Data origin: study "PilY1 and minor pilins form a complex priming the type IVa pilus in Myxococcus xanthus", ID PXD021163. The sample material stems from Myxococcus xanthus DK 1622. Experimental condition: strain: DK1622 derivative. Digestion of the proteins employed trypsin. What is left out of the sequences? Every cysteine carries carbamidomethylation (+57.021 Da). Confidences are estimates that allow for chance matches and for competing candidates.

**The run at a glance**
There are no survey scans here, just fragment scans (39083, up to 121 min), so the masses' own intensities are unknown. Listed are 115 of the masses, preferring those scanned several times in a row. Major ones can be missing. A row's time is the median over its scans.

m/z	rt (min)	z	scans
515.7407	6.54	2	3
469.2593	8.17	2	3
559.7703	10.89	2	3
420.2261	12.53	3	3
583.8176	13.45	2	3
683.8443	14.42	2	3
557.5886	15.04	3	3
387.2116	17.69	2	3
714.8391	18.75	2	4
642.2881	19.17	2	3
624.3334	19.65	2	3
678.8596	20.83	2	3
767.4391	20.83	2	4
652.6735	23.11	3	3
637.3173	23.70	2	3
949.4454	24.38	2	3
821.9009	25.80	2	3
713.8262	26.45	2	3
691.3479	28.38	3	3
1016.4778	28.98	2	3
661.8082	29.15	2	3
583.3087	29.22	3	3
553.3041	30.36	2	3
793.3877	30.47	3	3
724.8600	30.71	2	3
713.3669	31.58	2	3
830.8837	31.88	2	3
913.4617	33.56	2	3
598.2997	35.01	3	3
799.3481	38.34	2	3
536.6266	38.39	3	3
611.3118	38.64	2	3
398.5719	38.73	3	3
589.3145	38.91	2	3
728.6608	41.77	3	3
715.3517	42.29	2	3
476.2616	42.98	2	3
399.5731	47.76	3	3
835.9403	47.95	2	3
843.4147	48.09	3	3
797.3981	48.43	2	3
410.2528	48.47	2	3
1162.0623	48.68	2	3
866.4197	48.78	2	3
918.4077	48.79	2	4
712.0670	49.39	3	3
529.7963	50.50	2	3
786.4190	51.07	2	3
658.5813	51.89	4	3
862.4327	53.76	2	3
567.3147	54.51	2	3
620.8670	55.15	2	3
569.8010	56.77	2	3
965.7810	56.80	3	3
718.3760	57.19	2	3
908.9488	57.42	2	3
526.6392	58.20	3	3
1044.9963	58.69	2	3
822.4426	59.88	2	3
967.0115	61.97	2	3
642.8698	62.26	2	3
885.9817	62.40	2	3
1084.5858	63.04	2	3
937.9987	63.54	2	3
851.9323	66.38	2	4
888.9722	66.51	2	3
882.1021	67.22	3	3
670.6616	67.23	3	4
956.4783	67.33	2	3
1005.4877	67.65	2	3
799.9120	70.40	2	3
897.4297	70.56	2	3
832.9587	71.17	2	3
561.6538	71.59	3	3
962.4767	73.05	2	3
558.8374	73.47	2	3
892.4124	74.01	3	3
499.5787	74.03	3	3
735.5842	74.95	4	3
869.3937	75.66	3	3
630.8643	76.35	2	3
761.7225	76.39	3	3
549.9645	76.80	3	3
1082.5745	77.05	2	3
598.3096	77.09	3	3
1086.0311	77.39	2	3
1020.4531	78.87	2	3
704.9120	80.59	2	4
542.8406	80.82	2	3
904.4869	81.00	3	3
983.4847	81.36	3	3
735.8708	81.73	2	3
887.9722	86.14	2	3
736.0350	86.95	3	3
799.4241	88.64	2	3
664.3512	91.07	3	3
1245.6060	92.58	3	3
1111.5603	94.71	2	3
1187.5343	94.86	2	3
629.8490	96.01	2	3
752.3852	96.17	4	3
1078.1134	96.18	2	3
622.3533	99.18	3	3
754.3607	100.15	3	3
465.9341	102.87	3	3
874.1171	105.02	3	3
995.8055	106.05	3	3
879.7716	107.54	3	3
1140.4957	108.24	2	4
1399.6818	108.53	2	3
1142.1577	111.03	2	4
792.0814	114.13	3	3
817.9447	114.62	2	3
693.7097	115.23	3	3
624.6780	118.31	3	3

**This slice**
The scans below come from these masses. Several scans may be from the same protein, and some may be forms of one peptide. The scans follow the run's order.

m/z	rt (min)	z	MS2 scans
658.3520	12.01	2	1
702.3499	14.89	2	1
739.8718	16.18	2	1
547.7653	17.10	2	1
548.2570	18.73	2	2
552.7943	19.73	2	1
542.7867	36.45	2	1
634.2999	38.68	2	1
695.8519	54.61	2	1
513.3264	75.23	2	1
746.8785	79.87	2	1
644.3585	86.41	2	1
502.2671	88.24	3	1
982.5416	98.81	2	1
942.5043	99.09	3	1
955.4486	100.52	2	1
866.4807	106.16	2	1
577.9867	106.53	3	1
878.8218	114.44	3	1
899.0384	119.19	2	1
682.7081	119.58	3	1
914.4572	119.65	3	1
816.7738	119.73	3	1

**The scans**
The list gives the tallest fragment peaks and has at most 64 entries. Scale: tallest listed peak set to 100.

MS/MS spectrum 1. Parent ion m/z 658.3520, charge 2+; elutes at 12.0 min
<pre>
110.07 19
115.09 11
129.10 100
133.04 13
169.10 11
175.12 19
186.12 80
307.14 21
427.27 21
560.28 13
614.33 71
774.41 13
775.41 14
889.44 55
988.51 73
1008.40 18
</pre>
Marked peaks:
- 175.12: y1 +R
- 560.28: y4 +EQQ
- 774.41: y6 +TI
- 889.44: y7 +D
- 988.51: y8 +V
- 427.27: b5
- 115.09: a2
- 186.12: internal GK
Assignment: AAGKVDTIEQQR
Certainty: 90%
Other possibilities: n/a

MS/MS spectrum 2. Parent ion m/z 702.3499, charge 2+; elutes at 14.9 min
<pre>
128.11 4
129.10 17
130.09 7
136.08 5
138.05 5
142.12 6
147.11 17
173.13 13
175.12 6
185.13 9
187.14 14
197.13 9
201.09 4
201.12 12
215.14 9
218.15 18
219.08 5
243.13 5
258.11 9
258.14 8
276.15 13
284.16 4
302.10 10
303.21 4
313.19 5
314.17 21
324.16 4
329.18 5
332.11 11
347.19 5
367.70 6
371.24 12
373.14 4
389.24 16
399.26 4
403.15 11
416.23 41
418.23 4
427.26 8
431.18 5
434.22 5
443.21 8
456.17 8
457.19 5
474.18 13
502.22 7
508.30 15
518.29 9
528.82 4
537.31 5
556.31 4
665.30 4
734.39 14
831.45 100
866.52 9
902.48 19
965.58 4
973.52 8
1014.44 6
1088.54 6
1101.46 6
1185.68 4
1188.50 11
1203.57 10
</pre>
Marked peaks:
- 175.12: y1 +R
- 371.24: y3 +PV
- 508.30: y4 +H
- 734.39: y6 +PE
- 367.70: y6++
- 831.45: y7 +P
- 416.23: y7++
- 902.48: y8 +A
- 973.52: y9 +A
- 1088.54: y10 +D
- 1203.57: y11 +D
- 201.12: b2 +VT
- 431.18: b4 +DD
- 502.22: b5 +A
- 173.13: a2
- 197.13: internal PV
- 258.11: internal DAA
- 302.10: internal DDA
- 324.16: internal PPE
- 332.11: internal TDD
- 373.14: internal DDAA
- 403.15: internal TDDA
Assignment: VTDDAAPPEHPVR
Certainty: 99%
Other possibilities: n/a
Probable co-eluting peptide: KTAHVHVVLAEAK (2+, m/z 701.91): y1 147.11, y2 218.15, y3 347.19, y4 418.23, b5 537.31, y9 965.58

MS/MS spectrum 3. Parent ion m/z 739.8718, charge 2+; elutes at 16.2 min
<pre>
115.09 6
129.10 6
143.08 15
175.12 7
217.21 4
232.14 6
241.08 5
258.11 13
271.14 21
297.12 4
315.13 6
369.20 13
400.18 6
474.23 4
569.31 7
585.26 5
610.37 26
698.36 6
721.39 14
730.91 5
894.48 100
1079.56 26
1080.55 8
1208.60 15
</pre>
Marked peaks:
- 175.12: y1 +R
- 232.14: y2 +G
- 369.20: y3 +H
- 569.31: y5 +SL
- 698.36: y6 +E
- 894.48: y8 +PV
- 1079.56: y10 +GQ
- 1208.60: y11 +E
- 143.08: b2 +AA
- 271.14: b3 +Q
- 400.18: b4 +E
- 585.26: b6 +GQ
- 115.09: a2
- 258.11: internal QE
- 297.12: internal QEG-H2O
- 315.13: internal QEG
Assignment: AAQEGQPVESLHGR
Certainty: 99%
Other possibilities: n/a

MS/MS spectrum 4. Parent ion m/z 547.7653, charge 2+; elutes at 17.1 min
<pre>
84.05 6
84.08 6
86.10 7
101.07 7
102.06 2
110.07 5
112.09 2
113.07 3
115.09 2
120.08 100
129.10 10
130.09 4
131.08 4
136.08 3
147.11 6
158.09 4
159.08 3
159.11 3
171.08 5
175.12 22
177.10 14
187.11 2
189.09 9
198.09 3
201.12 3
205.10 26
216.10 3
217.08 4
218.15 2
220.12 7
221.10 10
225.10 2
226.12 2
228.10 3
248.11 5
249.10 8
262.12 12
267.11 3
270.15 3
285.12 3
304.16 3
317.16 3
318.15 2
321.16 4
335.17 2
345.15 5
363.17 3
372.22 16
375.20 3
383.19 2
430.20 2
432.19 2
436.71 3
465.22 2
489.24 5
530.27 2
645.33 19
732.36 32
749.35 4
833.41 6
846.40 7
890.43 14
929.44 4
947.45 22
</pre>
Marked peaks:
- 175.12: y1 +R
- 304.16: y2 +E
- 375.20: y3 +A
- 489.24: y4 +N
- 645.33: y6 +VG
- 732.36: y7 +S
- 833.41: y8 +T
- 890.43: y9 +G
- 947.45: y10 +G
- 205.10: b2 +FG
- 262.12: b3 +G
- 363.17: b4 +T
- 158.09: y1-NH3
- 436.71: y9-H2O++
- 929.44: y10-H2O
- 465.22: y10-H2O++
- 345.15: b4-H2O
- 432.19: b5-H2O
- 177.10: a2
- 335.17: a4
- 131.08: internal GT-CO
- 159.08: internal GT
- 159.11: internal SV-CO
- 171.08: internal TS-H2O
- 187.11: internal SV
- 189.09: internal TS
- 198.09: internal GGT-H2O
- 216.10: internal GGT
- 84.05: Imm-E-H2O
- 102.06: Imm-E
- 112.09: Imm-R-NH3
- 120.08: Imm-F
Assignment: FGGTSVGNAER
Certainty: 99%
Other possibilities: n/a

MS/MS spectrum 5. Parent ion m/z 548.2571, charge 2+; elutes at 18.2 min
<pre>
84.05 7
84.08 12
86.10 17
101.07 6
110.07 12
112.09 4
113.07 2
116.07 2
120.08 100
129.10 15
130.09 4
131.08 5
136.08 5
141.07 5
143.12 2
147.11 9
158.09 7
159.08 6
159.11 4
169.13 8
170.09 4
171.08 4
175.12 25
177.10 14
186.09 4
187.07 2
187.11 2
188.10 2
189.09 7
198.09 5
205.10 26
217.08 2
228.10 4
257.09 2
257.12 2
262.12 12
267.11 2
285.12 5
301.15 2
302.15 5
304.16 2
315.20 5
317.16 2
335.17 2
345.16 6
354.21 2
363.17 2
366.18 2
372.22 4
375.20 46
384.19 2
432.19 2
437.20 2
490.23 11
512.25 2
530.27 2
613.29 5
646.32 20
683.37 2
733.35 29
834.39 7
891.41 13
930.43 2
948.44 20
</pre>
Compared with scan 4, this peptide measures about 0.98 Da heavier. The peaks in common include scan 4's b2, b3, b4, y1, y2 and y3. Moved by the same mass: that scan's y4 to 490.23, y6 to 646.32, y7 to 733.35, y8 to 834.39, y9 to 891.41.
Marked peaks:
- 175.12: y1 +R
- 304.16: y2 +E
- 375.20: y3 +A
- 490.23: y4 +N(deam)
- 646.32: y6 +VG
- 733.35: y7 +S
- 834.39: y8 +T
- 891.41: y9 +G
- 948.44: y10 +G
- 205.10: b2 +FG
- 262.12: b3 +G
- 363.17: b4 +T
- 158.09: y1-NH3
- 437.20: y9-H2O++
- 930.43: y10-H2O
- 345.16: b4-H2O
- 432.19: b5-H2O
- 177.10: a2
- 335.17: a4
- 131.08: internal GT-CO
- 141.07: internal GT-H2O
- 159.08: internal GT
- 159.11: internal SV-CO
- 171.08: internal TS-H2O
- 187.07: internal N(deam)A
- 187.11: internal SV
- 189.09: internal TS
- 84.05: Imm-E-H2O
- 112.09: Imm-R-NH3
- 120.08: Imm-F
Assignment: FGGTSVGN(deam)AER
Certainty: 99%
Other possibilities: n/a

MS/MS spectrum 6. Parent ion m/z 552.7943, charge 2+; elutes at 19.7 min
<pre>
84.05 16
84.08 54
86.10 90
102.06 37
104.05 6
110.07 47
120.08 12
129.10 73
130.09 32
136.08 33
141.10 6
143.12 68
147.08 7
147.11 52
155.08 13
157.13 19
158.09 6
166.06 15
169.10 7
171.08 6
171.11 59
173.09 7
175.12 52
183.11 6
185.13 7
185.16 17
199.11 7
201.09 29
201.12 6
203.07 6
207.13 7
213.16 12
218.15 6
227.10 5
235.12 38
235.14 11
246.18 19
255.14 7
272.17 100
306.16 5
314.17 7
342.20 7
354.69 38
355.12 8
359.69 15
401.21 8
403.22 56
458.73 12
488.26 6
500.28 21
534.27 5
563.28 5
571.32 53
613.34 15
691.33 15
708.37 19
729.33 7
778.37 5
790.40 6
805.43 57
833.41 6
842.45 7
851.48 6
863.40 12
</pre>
Marked peaks:
- 175.12: y1 +R
- 272.17: y2 +P
- 401.21: y3 +E
- 500.28: y4 +V
- 571.32: y5 +A
- 708.37: y6 +H
- 354.69: y6++
- 805.43: y7 +P
- 403.22: y7++
- 171.11: b2 +GL
- 534.27: b5 +EPH
- 833.41: b8 +AVE
- 158.09: y1-NH3
- 255.14: y2-NH3
- 458.73: y8-H2O++
- 143.12: a2
- 199.11: internal EP-CO
- 207.13: internal PH-CO
- 227.10: internal EP
- 235.12: internal PH
- 306.16: internal PHA
- 84.05: Imm-E-H2O
- 86.10: Imm-L/I
- 102.06: Imm-E
- 110.07: Imm-H
Assignment: GLEPHAVEPR
Certainty: 99%
Other possibilities: n/a

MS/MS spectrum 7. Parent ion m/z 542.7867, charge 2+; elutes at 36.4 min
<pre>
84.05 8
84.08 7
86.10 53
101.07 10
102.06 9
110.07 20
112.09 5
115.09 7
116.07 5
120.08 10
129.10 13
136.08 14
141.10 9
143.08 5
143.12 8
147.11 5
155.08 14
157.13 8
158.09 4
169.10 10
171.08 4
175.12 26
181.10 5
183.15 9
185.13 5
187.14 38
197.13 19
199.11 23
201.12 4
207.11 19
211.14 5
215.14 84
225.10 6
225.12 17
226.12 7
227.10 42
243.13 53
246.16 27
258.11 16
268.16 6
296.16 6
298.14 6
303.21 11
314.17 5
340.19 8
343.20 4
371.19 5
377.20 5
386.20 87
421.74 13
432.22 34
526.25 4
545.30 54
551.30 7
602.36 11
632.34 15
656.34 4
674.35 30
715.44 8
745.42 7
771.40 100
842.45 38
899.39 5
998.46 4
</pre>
Marked peaks:
- 175.12: y1 +R
- 246.16: y2 +A
- 432.22: y4 +GE
- 545.30: y5 +L
- 674.35: y6 +E
- 771.40: y7 +P
- 386.20: y7++
- 243.13: b2 +EL
- 314.17: b3 +A
- 158.09: y1-NH3
- 656.34: y6-H2O
- 377.20: y7-H2O++
- 225.12: b2-H2O
- 296.16: b3-H2O
- 102.06: a1
- 215.14: a2
- 141.10: internal AP-CO
- 157.13: internal LA-CO
- 169.10: internal AP
- 185.13: internal LA
- 199.11: internal PE-CO
- 227.10: internal PE
- 298.14: internal APE
- 340.19: internal PEL
- 526.25: internal PELGE
- 84.05: Imm-E-H2O
- 86.10: Imm-L/I
- 112.09: Imm-R-NH3
Assignment: ELAPELGEAR
Certainty: 99%
Other possibilities: n/a
Probable co-eluting peptide: AADLIALDKR (2+, m/z 543.32): b2 143.08, b3 258.11, y2 303.21, b4 371.19, y5 602.36, y6 715.44

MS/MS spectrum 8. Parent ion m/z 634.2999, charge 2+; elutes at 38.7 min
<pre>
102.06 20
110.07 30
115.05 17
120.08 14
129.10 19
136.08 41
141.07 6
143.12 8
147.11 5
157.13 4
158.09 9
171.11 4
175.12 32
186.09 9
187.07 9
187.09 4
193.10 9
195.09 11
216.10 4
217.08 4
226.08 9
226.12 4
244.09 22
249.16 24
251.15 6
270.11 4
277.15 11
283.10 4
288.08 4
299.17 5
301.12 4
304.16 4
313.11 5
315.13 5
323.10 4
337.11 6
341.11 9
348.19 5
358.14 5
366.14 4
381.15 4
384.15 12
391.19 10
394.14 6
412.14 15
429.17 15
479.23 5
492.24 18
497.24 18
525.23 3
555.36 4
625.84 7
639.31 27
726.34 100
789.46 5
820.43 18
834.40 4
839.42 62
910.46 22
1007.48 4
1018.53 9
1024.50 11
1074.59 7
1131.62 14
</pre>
Marked peaks:
- 175.12: y1 +R
- 304.16: y2 +E
- 391.19: y3 +S
- 492.24: y4 +T
- 639.31: y5 +F
- 726.34: y6 +S
- 839.42: y7 +L
- 910.46: y8 +A
- 115.05: b2 +GG
- 244.09: b3 +E
- 358.14: b4 +N
- 429.17: b5 +A
- 158.09: y1-NH3
- 1007.48: y9-NH3
- 226.08: b3-H2O
- 341.11: b4-NH3
- 412.14: b5-NH3
- 525.23: b6-NH3
- 216.10: a3
- 186.09: internal NA
- 187.07: internal GE
- 217.08: internal SE
- 283.10: internal GEN-H2O
- 299.17: internal NAL
- 301.12: internal GEN
- 315.13: internal ENA
- 348.19: internal LSF
- 102.06: Imm-E
- 120.08: Imm-F
Assignment: GGENALSFTSER
Certainty: 99%
Other possibilities: n/a

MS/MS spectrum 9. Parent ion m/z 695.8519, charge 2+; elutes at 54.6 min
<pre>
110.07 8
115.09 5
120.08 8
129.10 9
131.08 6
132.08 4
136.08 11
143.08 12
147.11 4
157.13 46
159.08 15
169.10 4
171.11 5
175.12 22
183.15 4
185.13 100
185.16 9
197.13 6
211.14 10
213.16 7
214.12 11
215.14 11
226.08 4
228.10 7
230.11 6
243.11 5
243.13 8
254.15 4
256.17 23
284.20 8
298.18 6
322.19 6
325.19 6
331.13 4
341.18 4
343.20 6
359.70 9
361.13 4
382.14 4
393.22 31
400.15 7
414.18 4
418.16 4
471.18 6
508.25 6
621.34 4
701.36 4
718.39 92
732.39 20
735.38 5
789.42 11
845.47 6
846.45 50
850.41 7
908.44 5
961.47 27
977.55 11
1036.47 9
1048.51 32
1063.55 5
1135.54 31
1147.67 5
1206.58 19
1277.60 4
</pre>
Marked peaks:
- 175.12: y1 +R
- 322.19: y2 +F
- 393.22: y3 +A
- 508.25: y4 +D
- 621.34: y5 +L
- 718.39: y6 +P
- 789.42: y7 +A
- 846.45: y8 +G
- 961.47: y9 +D
- 1048.51: y10 +S
- 1135.54: y11 +S
- 1206.58: y12 +A
- 1277.60: y13 +A
- 185.13: b2 +LA
- 256.17: b3 +A
- 343.20: b4 +S
- 701.36: y6-NH3
- 325.19: b4-H2O
- 157.13: a2
- 115.09: internal AA-CO
- 131.08: internal AS-CO
- 143.08: internal AA
- 159.08: internal AS
- 169.10: internal AP
- 183.15: internal PL-CO
- 211.14: internal PL
- 230.11: internal AAS
- 331.13: internal SDGA
- 361.13: internal ASSD
- 120.08: Imm-F
Assignment: LAASSDGAPLDAFR
Certainty: 99%
Other possibilities: n/a

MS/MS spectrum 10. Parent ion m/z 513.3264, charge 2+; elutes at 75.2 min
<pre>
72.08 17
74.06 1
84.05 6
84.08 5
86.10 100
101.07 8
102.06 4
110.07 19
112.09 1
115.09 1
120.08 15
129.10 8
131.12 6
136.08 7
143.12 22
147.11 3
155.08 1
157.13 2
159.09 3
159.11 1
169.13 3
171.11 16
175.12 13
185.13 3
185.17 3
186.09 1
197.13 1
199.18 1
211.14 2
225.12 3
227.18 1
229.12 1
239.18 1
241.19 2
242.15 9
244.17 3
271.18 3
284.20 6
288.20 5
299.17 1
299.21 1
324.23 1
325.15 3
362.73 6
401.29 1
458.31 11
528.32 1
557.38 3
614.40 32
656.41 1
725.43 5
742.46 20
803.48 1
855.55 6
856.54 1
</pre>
Marked peaks:
- 175.12: y1 +R
- 288.20: y2 +L
- 401.29: y3 +L
- 458.31: y4 +G
- 557.38: y5 +V
- 614.40: y6 +G
- 742.46: y7 +Q
- 855.55: y8 +L
- 171.11: b2 +GL
- 284.20: b3 +L
- 271.18: y2-NH3
- 725.43: y7-NH3
- 143.12: a2
- 186.09: internal QG
- 199.18: internal LL-CO
- 227.18: internal LL
- 242.15: internal LQ
- 299.17: internal LQG
- 72.08: Imm-V
- 84.05: Imm-Q-NH3
- 86.10: Imm-L/I
- 101.07: Imm-Q
- 112.09: Imm-R-NH3
Assignment: GLLQGVGLLR
Certainty: 99%
Other possibilities: n/a

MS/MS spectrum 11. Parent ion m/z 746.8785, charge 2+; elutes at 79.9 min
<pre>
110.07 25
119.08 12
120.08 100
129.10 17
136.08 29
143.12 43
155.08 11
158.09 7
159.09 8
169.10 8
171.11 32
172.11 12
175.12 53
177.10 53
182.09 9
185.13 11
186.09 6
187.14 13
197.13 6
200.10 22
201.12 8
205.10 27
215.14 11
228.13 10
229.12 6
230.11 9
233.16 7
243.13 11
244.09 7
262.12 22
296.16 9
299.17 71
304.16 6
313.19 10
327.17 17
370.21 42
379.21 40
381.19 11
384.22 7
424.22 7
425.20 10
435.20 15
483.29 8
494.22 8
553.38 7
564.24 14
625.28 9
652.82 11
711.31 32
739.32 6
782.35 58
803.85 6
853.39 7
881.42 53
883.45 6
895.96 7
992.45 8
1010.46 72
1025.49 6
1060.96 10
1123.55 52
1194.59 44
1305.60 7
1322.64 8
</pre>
Marked peaks:
- 175.12: y1 +R
- 304.16: y2 +E
- 435.20: y3 +M
- 564.24: y4 +E
- 711.31: y5 +F
- 782.35: y6 +A
- 881.42: y7 +V
- 1010.46: y8 +E
- 1123.55: y9 +L
- 1194.59: y10 +A
- 1322.64: y11 +Q
- 171.11: b2 +AV
- 299.17: b3 +Q
- 370.21: b4 +A
- 483.29: b5 +L
- 158.09: y1-NH3
- 992.45: y8-H2O
- 652.82: y11-H2O++
- 143.12: a2
- 172.11: internal QA-CO
- 185.13: internal AL
- 200.10: internal QA
- 201.12: internal EV-CO
- 215.14: internal LE-CO
- 228.13: internal VQ
- 229.12: internal EV
- 243.13: internal LE
- 313.19: internal QAL
- 120.08: Imm-F
Assignment: AVQALEVAFEMER
Certainty: 99%
Other possibilities: n/a
Probable co-eluting peptide: GFGFITQDGGGEDVFCHHTAINMDGFR (4+, m/z 747.08): b2 205.10, b3 262.12, y3 379.21, y5 625.28, y6 739.32

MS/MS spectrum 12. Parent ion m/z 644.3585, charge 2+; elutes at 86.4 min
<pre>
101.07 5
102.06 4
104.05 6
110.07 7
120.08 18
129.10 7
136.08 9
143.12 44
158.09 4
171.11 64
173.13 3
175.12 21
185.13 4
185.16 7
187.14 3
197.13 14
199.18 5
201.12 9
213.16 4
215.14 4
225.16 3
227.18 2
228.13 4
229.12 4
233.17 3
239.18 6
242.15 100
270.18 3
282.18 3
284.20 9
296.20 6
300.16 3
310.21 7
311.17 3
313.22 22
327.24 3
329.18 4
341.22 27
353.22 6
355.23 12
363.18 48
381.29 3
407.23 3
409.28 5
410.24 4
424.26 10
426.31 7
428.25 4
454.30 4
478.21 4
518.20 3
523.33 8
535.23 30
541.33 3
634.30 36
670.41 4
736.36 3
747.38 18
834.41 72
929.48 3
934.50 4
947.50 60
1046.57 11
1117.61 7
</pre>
Marked peaks:
- 175.12: y1 +R
- 363.18: y3 +GM
- 478.21: y4 +D
- 535.23: y5 +G
- 634.30: y6 +V
- 747.38: y7 +I
- 834.41: y8 +S
- 947.50: y9 +L
- 1046.57: y10 +V
- 1117.61: y11 +A
- 171.11: b2 +GL
- 242.15: b3 +A
- 341.22: b4 +V
- 454.30: b5 +L
- 541.33: b6 +S
- 158.09: y1-NH3
- 518.20: y5-NH3
- 929.48: y9-H2O
- 523.33: b6-H2O
- 143.12: a2
- 313.22: a4
- 426.31: a5
- 173.13: internal LS-CO
- 185.13: internal LA
- 185.16: internal VL-CO
- 201.12: internal LS
- 213.16: internal VL
- 270.18: internal IVG
- 284.20: internal LAV
- 104.05: Imm-M
Assignment: GLAVLSIVGDGMR
Certainty: 99%
Other possibilities: n/a

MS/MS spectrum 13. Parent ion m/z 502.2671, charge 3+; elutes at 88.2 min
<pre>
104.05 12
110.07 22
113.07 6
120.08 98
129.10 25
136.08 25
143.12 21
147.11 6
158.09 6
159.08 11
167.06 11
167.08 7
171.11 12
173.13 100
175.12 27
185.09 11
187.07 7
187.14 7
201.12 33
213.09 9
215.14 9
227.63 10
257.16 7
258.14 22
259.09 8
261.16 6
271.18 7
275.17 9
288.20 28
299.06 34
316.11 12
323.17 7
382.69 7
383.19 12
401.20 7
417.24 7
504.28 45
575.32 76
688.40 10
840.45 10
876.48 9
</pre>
Marked peaks:
- 175.12: y1 +R
- 288.20: y2 +L
- 417.24: y3 +E
- 504.28: y4 +S
- 575.32: y5 +A
- 688.40: y6 +L
- 876.48: y8 +ST
- 201.12: b2 +SL
- 158.09: y1-NH3
- 271.18: y2-NH3
- 173.13: a2
- 143.12: internal GL-CO
- 159.08: internal AS
- 171.11: internal GL
- 187.07: internal EG
- 187.14: internal TL-CO
- 215.14: internal TL
- 258.14: internal GLS
- 259.09: internal EE
- 316.11: internal EEG
- 401.20: internal LASE
Assignment: SLEEGLSTLASELR
Certainty: 99%
Other possibilities: n/a

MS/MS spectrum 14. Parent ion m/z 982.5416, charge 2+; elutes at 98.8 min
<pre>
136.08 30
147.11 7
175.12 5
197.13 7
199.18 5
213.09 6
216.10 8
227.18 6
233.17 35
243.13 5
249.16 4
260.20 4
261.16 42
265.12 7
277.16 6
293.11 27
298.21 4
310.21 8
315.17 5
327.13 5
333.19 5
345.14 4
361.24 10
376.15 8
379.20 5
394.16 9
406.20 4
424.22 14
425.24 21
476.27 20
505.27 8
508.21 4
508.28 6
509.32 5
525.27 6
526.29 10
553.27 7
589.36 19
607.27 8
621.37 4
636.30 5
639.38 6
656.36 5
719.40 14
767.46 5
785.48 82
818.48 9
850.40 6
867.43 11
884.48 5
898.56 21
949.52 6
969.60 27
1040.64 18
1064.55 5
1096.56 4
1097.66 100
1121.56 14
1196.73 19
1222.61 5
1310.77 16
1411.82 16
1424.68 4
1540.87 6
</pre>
Marked peaks:
- 147.11: y1 +K
- 260.20: y2 +L
- 361.24: y3 +T
- 476.27: y4 +D
- 589.36: y5 +I
- 785.48: y7 +PV
- 898.56: y8 +L
- 969.60: y9 +A
- 1040.64: y10 +A
- 1097.66: y11 +G
- 1196.73: y12 +V
- 1310.77: y13 +N
- 1411.82: y14 +T
- 1540.87: y15 +E
- 261.16: b2 +FL
- 424.22: b3 +Y
- 553.27: b4 +E
- 867.43: b7 +TNV
- 767.46: y7-H2O
- 636.30: b5-H2O
- 850.40: b7-NH3
- 233.17: a2
- 525.27: a4
- 197.13: internal PV
- 216.10: internal TN
- 249.16: internal LY-CO
- 265.12: internal YE-CO
- 277.16: internal LY
- 293.11: internal YE
- 310.21: internal LPV
- 315.17: internal TNV
- 327.13: internal ETN-H2O
- 345.14: internal ETN
- 376.15: internal YET-H2O
- 394.16: internal YET
- 406.20: internal LYE
- 425.24: internal PVID
- 508.21: internal YETN
- 526.29: internal PVIDT
- 136.08: Imm-Y
Assignment: FLYETNVGAALPVIDTLK
Certainty: 99%
Other possibilities: n/a

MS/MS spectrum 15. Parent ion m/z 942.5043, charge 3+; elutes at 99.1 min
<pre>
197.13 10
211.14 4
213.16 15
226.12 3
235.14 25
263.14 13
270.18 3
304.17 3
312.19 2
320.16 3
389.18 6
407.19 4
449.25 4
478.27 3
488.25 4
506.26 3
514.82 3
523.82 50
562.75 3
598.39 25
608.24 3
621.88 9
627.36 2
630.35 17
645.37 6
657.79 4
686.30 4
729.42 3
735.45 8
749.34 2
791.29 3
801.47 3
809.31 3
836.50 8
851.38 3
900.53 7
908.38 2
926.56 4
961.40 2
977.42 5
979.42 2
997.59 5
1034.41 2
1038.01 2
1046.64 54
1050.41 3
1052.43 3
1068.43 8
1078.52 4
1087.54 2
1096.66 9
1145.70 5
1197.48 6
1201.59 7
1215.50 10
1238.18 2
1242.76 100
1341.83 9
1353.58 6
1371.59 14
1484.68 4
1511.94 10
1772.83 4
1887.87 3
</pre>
Marked peaks:
- 598.39: y6
- 735.45: y7 +H
- 836.50: y8 +T
- 1046.64: y10 +PL
- 523.82: y10++
- 1145.70: y11 +V
- 1242.76: y12 +P
- 621.88: y12++
- 1341.83: y13 +V
- 1511.94: y15 +GL
- 263.14: b2 +YV
- 320.16: b3 +G
- 407.19: b4 +S
- 506.26: b5 +V
- 851.38: b8 +TED
- 1068.43: b10 +GC
- 1215.50: b11 +F
- 1371.59: b13 +VG
- 1484.68: b14 +L
- 514.82: y10-H2O++
- 389.18: b4-H2O
- 488.25: b5-H2O
- 1197.48: b11-H2O
- 1353.58: b13-H2O
- 235.14: a2
- 478.27: a5
- 197.13: internal VP
- 211.14: internal PL
- 213.16: internal LV
- 270.18: internal VGL
- 304.17: internal FVG
- 312.19: internal PLT
- 449.25: internal PLTH
- 645.37: internal PVPLTH
Assignment: YVGSVTEDGCFVGLVPVPLTHPLAAVK
Certainty: 99%
Other possibilities: n/a

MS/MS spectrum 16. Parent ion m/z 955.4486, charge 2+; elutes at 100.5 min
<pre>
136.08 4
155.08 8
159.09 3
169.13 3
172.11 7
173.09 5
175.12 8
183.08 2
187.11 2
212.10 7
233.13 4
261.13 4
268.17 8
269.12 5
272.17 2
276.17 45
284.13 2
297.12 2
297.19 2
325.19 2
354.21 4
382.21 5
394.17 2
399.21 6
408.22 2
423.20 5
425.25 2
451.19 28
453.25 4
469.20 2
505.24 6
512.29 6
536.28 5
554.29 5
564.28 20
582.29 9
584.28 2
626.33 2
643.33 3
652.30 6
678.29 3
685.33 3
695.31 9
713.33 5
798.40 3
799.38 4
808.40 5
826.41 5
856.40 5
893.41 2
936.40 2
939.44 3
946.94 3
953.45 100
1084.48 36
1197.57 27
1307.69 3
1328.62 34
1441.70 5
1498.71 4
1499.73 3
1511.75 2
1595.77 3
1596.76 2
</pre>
Marked peaks:
- 175.12: y1 +R
- 276.17: y2 +T
- 505.24: y5 +GGD
- 652.30: y6 +F
- 799.38: y7 +F
- 856.40: y8 +G
- 953.45: y9 +P
- 1084.48: y10 +M
- 1197.57: y11 +L
- 1328.62: y12 +M
- 1441.70: y13 +L
- 1498.71: y14 +G
- 1595.77: y15 +P
- 798.40: y15++
- 469.20: b6
- 582.29: b7 +L
- 713.33: b8 +M
- 826.41: b9 +L
- 183.08: b2-H2O
- 297.12: b4-H2O
- 394.17: b5-H2O
- 451.19: b6-H2O
- 564.28: b7-H2O
- 695.31: b8-H2O
- 808.40: b9-H2O
- 939.44: b10-H2O
- 173.09: a2
- 554.29: a7
- 685.33: a8
- 946.94: precursor-NH3++
- 155.08: internal GP
- 212.10: internal GGP
- 268.17: internal PGL
- 269.12: internal GGPG
- 325.19: internal GPGL
- 399.21: internal PGLM
- 512.29: internal PGLML
- 643.33: internal PGLMLM
Assignment: EAGGPGLMLMPGFFGGDTR
Certainty: 99%
Other possibilities: n/a

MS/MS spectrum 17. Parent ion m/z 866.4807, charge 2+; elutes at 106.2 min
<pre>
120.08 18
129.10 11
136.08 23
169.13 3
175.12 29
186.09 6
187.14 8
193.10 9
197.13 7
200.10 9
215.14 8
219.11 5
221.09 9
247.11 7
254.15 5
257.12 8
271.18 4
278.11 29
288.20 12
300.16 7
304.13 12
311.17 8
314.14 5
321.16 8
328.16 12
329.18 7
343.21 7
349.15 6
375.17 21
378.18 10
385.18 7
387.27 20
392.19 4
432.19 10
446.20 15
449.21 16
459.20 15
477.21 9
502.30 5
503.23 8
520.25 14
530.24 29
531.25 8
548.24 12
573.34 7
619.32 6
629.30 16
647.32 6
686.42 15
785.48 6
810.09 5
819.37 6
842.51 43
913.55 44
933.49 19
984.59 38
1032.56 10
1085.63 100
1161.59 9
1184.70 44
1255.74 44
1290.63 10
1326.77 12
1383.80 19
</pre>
Marked peaks:
- 175.12: y1 +R
- 288.20: y2 +L
- 387.27: y3 +V
- 502.30: y4 +D
- 573.34: y5 +A
- 686.42: y6 +L
- 785.48: y7 +V
- 842.51: y8 +G
- 913.55: y9 +A
- 984.59: y10 +A
- 1085.63: y11 +T
- 1184.70: y12 +V
- 1255.74: y13 +A
- 1326.77: y14 +A
- 1383.80: y15 +G
- 221.09: b2 +GY
- 278.11: b3 +G
- 349.15: b4 +A
- 477.21: b6 +GA
- 548.24: b7 +A
- 647.32: b8 +V
- 271.18: y2-NH3
- 459.20: b6-H2O
- 530.24: b7-H2O
- 629.30: b8-H2O
- 193.10: a2
- 321.16: a4
- 449.21: a6
- 520.25: a7
- 619.32: a8
- 186.09: internal GAG
- 200.10: internal AGA
- 257.12: internal GAGA
- 136.08: Imm-Y
Assignment: GYGAGAAVTAAGVLADVLR
Certainty: 90%
Other possibilities: n/a
Probable co-eluting peptide: GGITLEEVGEIMNLTR (2+, m/z 866.45): b4 329.18, y8 933.49, y10 1161.59, y11 1290.63

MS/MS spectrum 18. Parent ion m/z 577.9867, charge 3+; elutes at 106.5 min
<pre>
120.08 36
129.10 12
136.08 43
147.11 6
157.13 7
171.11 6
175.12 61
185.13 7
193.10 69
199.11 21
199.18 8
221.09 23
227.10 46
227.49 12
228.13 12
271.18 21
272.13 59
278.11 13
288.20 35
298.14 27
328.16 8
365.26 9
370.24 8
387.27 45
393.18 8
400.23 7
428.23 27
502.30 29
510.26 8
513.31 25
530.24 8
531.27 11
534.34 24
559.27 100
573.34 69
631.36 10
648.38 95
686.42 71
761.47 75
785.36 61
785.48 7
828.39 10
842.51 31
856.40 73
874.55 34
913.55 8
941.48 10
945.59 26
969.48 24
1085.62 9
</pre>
Same neutral mass as scan 17, at another charge and at about the same time. Shared peaks include scan 17's y3, y4, y5, y6, y7, y8, y9 and y11.
Marked peaks:
- 175.12: y1 +R
- 288.20: y2 +L
- 387.27: y3 +V
- 502.30: y4 +D
- 573.34: y5 +A
- 686.42: y6 +L
- 785.48: y7 +V
- 842.51: y8 +G
- 913.55: y9 +A
- 1085.62: y11 +TA
- 221.09: b2 +GY
- 278.11: b3 +G
- 271.18: y2-NH3
- 370.24: y3-NH3
- 530.24: b7-H2O
- 193.10: a2
- 228.13: internal AGV
- 136.08: Imm-Y
Assignment: GYGAGAAVTAAGVLADVLR
Certainty: 99%
Other possibilities: n/a

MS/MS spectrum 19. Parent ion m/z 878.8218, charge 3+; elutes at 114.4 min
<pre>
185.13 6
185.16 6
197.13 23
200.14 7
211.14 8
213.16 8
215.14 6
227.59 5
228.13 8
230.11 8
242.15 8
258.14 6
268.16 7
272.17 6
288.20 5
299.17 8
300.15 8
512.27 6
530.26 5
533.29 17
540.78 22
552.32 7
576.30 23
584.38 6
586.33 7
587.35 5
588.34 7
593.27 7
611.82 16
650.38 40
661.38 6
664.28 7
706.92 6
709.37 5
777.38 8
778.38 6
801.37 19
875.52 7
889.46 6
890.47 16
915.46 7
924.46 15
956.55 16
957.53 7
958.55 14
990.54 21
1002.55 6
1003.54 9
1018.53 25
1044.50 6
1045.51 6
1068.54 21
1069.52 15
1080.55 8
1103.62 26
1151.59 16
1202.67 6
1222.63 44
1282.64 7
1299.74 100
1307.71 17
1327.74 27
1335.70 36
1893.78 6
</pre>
Marked peaks:
- 288.20: y2 +LR
- 533.29: y4 +NM
- 661.38: y5 +K
- 875.52: y7 +TL
- 990.54: y8 +D
- 1103.62: y9 +I
- 552.32: y9++
- 1299.74: y11 +PV
- 650.38: y11++
- 706.92: y12++ +L
- 709.37: b5
- 924.46: b7 +TN
- 512.27: b8++ +V
- 1080.55: b9 +G
- 540.78: b9++
- 1151.59: b10 +A
- 576.30: b10++
- 1222.63: b11 +A
- 611.82: b11++
- 1335.70: b12 +L
- 1307.71: a12
- 185.13: internal AL
- 185.16: internal VI-CO
- 197.13: internal PV
- 211.14: internal LP
- 213.16: internal VI
- 215.14: internal TL
- 228.13: internal VGA
- 299.17: internal VGAA
Assignment: RFLYETNVGAALPVIDTLKNMLR
Certainty: 99%
Other possibilities: n/a

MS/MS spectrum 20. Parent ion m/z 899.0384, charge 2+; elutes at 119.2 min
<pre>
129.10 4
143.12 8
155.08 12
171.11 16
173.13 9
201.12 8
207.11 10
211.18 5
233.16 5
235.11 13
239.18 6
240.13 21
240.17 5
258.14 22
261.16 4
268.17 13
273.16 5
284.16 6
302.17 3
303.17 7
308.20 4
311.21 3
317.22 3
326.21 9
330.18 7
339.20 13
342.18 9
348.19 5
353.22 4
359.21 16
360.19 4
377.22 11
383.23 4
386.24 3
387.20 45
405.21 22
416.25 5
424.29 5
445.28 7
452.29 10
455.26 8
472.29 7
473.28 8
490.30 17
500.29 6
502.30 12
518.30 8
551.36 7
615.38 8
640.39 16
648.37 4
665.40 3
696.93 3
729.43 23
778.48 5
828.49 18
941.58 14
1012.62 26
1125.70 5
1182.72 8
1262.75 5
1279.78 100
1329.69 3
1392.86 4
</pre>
Marked peaks:
- 317.22: y3 +GLK
- 445.28: y5 +GA
- 502.30: y6 +G
- 615.38: y7 +L
- 729.43: y8 +N
- 828.49: y9 +V
- 941.58: y10 +L
- 1012.62: y11 +A
- 1125.70: y12 +I
- 1182.72: y13 +G
- 1279.78: y14 +P
- 640.39: y14++
- 1392.86: y15 +L
- 696.93: y15++
- 171.11: b2 +GL
- 258.14: b3 +S
- 405.21: b4 +F
- 518.30: b5 +L
- 129.10: y1-H2O
- 1262.75: y14-NH3
- 240.13: b3-H2O
- 387.20: b4-H2O
- 500.29: b5-H2O
- 143.12: a2
- 377.22: a4
- 490.30: a5
- 155.08: internal PG
- 173.13: internal LS-CO
- 201.12: internal LS
- 207.11: internal SF-CO
- 233.16: internal FL-CO
- 235.11: internal SF
- 261.16: internal FL
- 268.17: internal LPG
- 330.18: internal LSF-H2O
- 339.20: internal PGIA
- 348.19: internal LSF
- 452.29: internal PGIAL
- 551.36: internal PGIALV
Assignment: GLSFLPGIALVNLGGAGLK
Certainty: 99%
Other possibilities: n/a

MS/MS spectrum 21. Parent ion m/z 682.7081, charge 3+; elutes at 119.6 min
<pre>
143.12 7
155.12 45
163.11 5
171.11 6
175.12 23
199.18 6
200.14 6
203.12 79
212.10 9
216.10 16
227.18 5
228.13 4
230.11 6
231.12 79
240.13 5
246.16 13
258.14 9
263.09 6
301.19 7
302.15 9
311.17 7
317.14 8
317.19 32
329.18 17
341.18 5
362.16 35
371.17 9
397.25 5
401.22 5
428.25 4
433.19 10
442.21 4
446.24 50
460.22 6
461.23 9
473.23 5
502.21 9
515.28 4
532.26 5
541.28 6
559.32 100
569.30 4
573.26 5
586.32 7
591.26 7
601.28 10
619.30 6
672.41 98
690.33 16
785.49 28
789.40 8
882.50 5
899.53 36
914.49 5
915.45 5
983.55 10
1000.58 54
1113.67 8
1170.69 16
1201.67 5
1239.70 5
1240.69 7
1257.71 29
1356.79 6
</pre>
Marked peaks:
- 175.12: y1 +R
- 246.16: y2 +A
- 317.19: y3 +A
- 446.24: y4 +E
- 559.32: y5 +L
- 672.41: y6 +L
- 785.49: y7 +L
- 899.53: y8 +N
- 1000.58: y9 +T
- 1113.67: y10 +I
- 1170.69: y11 +G
- 1257.71: y12 +S
- 1356.79: y13 +V
- 231.12: b2 +VM
- 362.16: b3 +M
- 461.23: b4 +V
- 532.26: b5 +A
- 619.30: b6 +S
- 690.33: b7 +A
- 789.40: b8 +V
- 882.50: y8-NH3
- 983.55: y9-NH3
- 1239.70: y12-H2O
- 1240.69: y12-NH3
- 601.28: b6-H2O
- 915.45: b10-H2O
- 203.12: a2
- 143.12: internal VA-CO
- 171.11: internal VA
- 199.18: internal LL-CO
- 200.14: internal NL-CO
- 212.10: internal ASA-H2O
- 216.10: internal TN
- 227.18: internal LL
- 228.13: internal NL
- 230.11: internal ASA
- 240.13: internal VAS-H2O
- 258.14: internal VAS
- 263.09: internal MM
- 302.15: internal MVA
- 311.17: internal ITN-H2O
- 329.18: internal ITN
Assignment: VMMVASAVSGITNLLLEAAR
Certainty: 99%
Other possibilities: n/a

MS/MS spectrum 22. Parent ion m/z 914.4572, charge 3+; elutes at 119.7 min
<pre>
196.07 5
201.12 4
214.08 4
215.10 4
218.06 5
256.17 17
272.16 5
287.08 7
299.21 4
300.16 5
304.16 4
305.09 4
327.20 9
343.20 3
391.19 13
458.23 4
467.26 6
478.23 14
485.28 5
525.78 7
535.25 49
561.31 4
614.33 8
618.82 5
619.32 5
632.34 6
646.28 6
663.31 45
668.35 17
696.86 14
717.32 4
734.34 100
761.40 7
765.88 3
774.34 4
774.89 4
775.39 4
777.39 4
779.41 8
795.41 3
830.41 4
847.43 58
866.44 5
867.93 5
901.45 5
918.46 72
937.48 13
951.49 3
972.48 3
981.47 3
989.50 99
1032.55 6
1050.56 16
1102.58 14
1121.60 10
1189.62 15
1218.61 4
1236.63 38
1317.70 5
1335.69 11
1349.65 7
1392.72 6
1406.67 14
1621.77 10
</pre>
Marked peaks:
- 304.16: y2 +ER
- 391.19: y3 +S
- 478.23: y4 +S
- 535.25: y5 +G
- 663.31: y6 +Q
- 734.34: y7 +A
- 847.43: y8 +I
- 918.46: y9 +A
- 989.50: y10 +A
- 1102.58: y11 +I
- 1189.62: y12 +S
- 1349.65: y13 +C
- 1406.67: y14 +G
- 256.17: b3 +VGV
- 327.20: b4 +A
- 485.28: b6 +GT
- 632.34: b7 +F
- 779.41: b8 +F
- 866.44: b9 +S
- 937.48: b10 +A
- 1050.56: b11 +L
- 1121.60: b12 +A
- 1236.63: b13 +D
- 1335.69: b14 +V
- 1392.72: b15 +G
- 646.28: y6-NH3
- 717.32: y7-NH3
- 830.41: y8-NH3
- 972.48: y10-NH3
- 467.26: b6-H2O
- 614.33: b7-H2O
- 761.40: b8-H2O
- 1032.55: b11-H2O
- 1218.61: b13-H2O
- 1317.70: b14-H2O
- 1621.77: b17-H2O
- 299.21: a4
- 201.12: internal SI
- 215.10: internal DV
- 218.06: internal GC
- 272.16: internal SAL
- 287.08: internal GCS-H2O
- 300.16: internal LAD
- 305.09: internal GCS
- 343.20: internal SALA
Assignment: VGVAGTFFSALADVGCSIAAIAQGSSER
Certainty: 99%
Other possibilities: n/a

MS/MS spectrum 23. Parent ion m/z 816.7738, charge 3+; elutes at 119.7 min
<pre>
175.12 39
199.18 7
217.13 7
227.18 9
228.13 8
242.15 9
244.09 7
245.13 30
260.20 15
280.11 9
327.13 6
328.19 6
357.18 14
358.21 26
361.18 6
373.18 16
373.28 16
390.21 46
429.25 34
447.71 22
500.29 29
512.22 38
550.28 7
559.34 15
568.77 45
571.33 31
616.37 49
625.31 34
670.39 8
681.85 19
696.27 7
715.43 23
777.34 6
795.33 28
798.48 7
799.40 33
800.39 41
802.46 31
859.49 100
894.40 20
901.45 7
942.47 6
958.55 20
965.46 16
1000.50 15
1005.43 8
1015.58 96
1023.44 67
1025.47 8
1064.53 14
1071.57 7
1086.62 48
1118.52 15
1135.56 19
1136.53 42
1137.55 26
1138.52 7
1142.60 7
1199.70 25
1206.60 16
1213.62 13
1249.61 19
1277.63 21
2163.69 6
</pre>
Marked peaks:
- 260.20: y2 +LK
- 373.28: y3 +L
- 559.34: y5 +GE
- 616.37: y6 +G
- 715.43: y7 +V
- 802.46: y8 +S
- 859.49: y9 +G
- 958.55: y10 +V
- 1015.58: y11 +G
- 1086.62: y12 +A
- 1199.70: y13 +L
- 696.27: b6
- 795.33: b7 +V
- 894.40: b8 +V
- 1023.44: b9 +E
- 1136.53: b10 +L
- 1249.61: b11 +L
- 1005.43: b9-H2O
- 1118.52: b10-H2O
- 280.11: a2
- 199.18: internal LL-CO
- 227.18: internal LL
- 228.13: internal AGV
- 242.15: internal LAG
- 244.09: internal GGE
- 328.19: internal EVV
- 357.18: internal GGEL
Assignment: CFGTTEVVELLLAGVGSVGGELLK
Certainty: 99%
Other possibilities: n/a

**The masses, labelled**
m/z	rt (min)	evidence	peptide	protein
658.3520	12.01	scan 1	AAGKVDTIEQQR	Aspartate kinase/homoserine dehydrogenase (Q1DA24)
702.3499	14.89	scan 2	VTDDAAPPEHPVR	Aspartate kinase/homoserine dehydrogenase (Q1DA24)
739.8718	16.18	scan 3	AAQEGQPVESLHGR	Aspartate kinase/homoserine dehydrogenase (Q1DA24)
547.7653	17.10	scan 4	FGGTSVGNAER	Aspartate kinase/homoserine dehydrogenase (Q1DA24)
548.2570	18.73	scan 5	FGGTSVGN(deam)AER	Aspartate kinase/homoserine dehydrogenase (Q1DA24)
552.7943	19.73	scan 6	GLEPHAVEPR	Aspartate kinase/homoserine dehydrogenase (Q1DA24)
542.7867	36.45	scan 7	ELAPELGEAR	Aspartate kinase/homoserine dehydrogenase (Q1DA24)
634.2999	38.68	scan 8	GGENALSFTSER	Aspartate kinase/homoserine dehydrogenase (Q1DA24)
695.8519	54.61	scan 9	LAASSDGAPLDAFR	Aspartate kinase/homoserine dehydrogenase (Q1DA24)
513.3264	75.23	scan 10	GLLQGVGLLR	Aspartate kinase/homoserine dehydrogenase (Q1DA24)
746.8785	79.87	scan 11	AVQALEVAFEMER	Aspartate kinase/homoserine dehydrogenase (Q1DA24)
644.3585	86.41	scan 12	GLAVLSIVGDGMR	Aspartate kinase/homoserine dehydrogenase (Q1DA24)
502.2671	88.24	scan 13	SLEEGLSTLASELR	Aspartate kinase/homoserine dehydrogenase (Q1DA24)
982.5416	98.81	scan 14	FLYETNVGAALPVIDTLK	Aspartate kinase/homoserine dehydrogenase (Q1DA24)
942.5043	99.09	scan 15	YVGSVTEDGCFVGLVPVPLTHPLAAVK	Aspartate kinase/homoserine dehydrogenase (Q1DA24)
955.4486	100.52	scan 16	EAGGPGLMLMPGFFGGDTR	Aspartate kinase/homoserine dehydrogenase (Q1DA24)
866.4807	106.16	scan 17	GYGAGAAVTAAGVLADVLR	Aspartate kinase/homoserine dehydrogenase (Q1DA24)
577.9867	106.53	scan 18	GYGAGAAVTAAGVLADVLR	Aspartate kinase/homoserine dehydrogenase (Q1DA24)
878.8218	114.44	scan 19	RFLYETNVGAALPVIDTLKNMLR	Aspartate kinase/homoserine dehydrogenase (Q1DA24)
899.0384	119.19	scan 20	GLSFLPGIALVNLGGAGLK	Aspartate kinase/homoserine dehydrogenase (Q1DA24)
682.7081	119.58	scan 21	VMMVASAVSGITNLLLEAAR	Aspartate kinase/homoserine dehydrogenase (Q1DA24)
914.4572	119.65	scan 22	VGVAGTFFSALADVGCSIAAIAQGSSER	Aspartate kinase/homoserine dehydrogenase (Q1DA24)
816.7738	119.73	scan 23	CFGTTEVVELLLAGVGSVGGELLK	Aspartate kinase/homoserine dehydrogenase (Q1DA24)

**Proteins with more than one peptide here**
- Scans 1, 2, 3, 4, 5, 6, 7, 8, 9, 10, 11, 12, 13, 14, 15, 16, 17, 18, 19, 20, 21, 22 and 23: 21 peptides of Aspartate kinase/homoserine dehydrogenase (MXAN_2278, Q1DA24). These scans cover residues 6-16, 33-66, 77-86, 89-112, 142-151, 179-197, 296-327, 371-408, 411-438, 460-483, 526-539, 603-625, 746-784 and 794-812 of its 819 residues.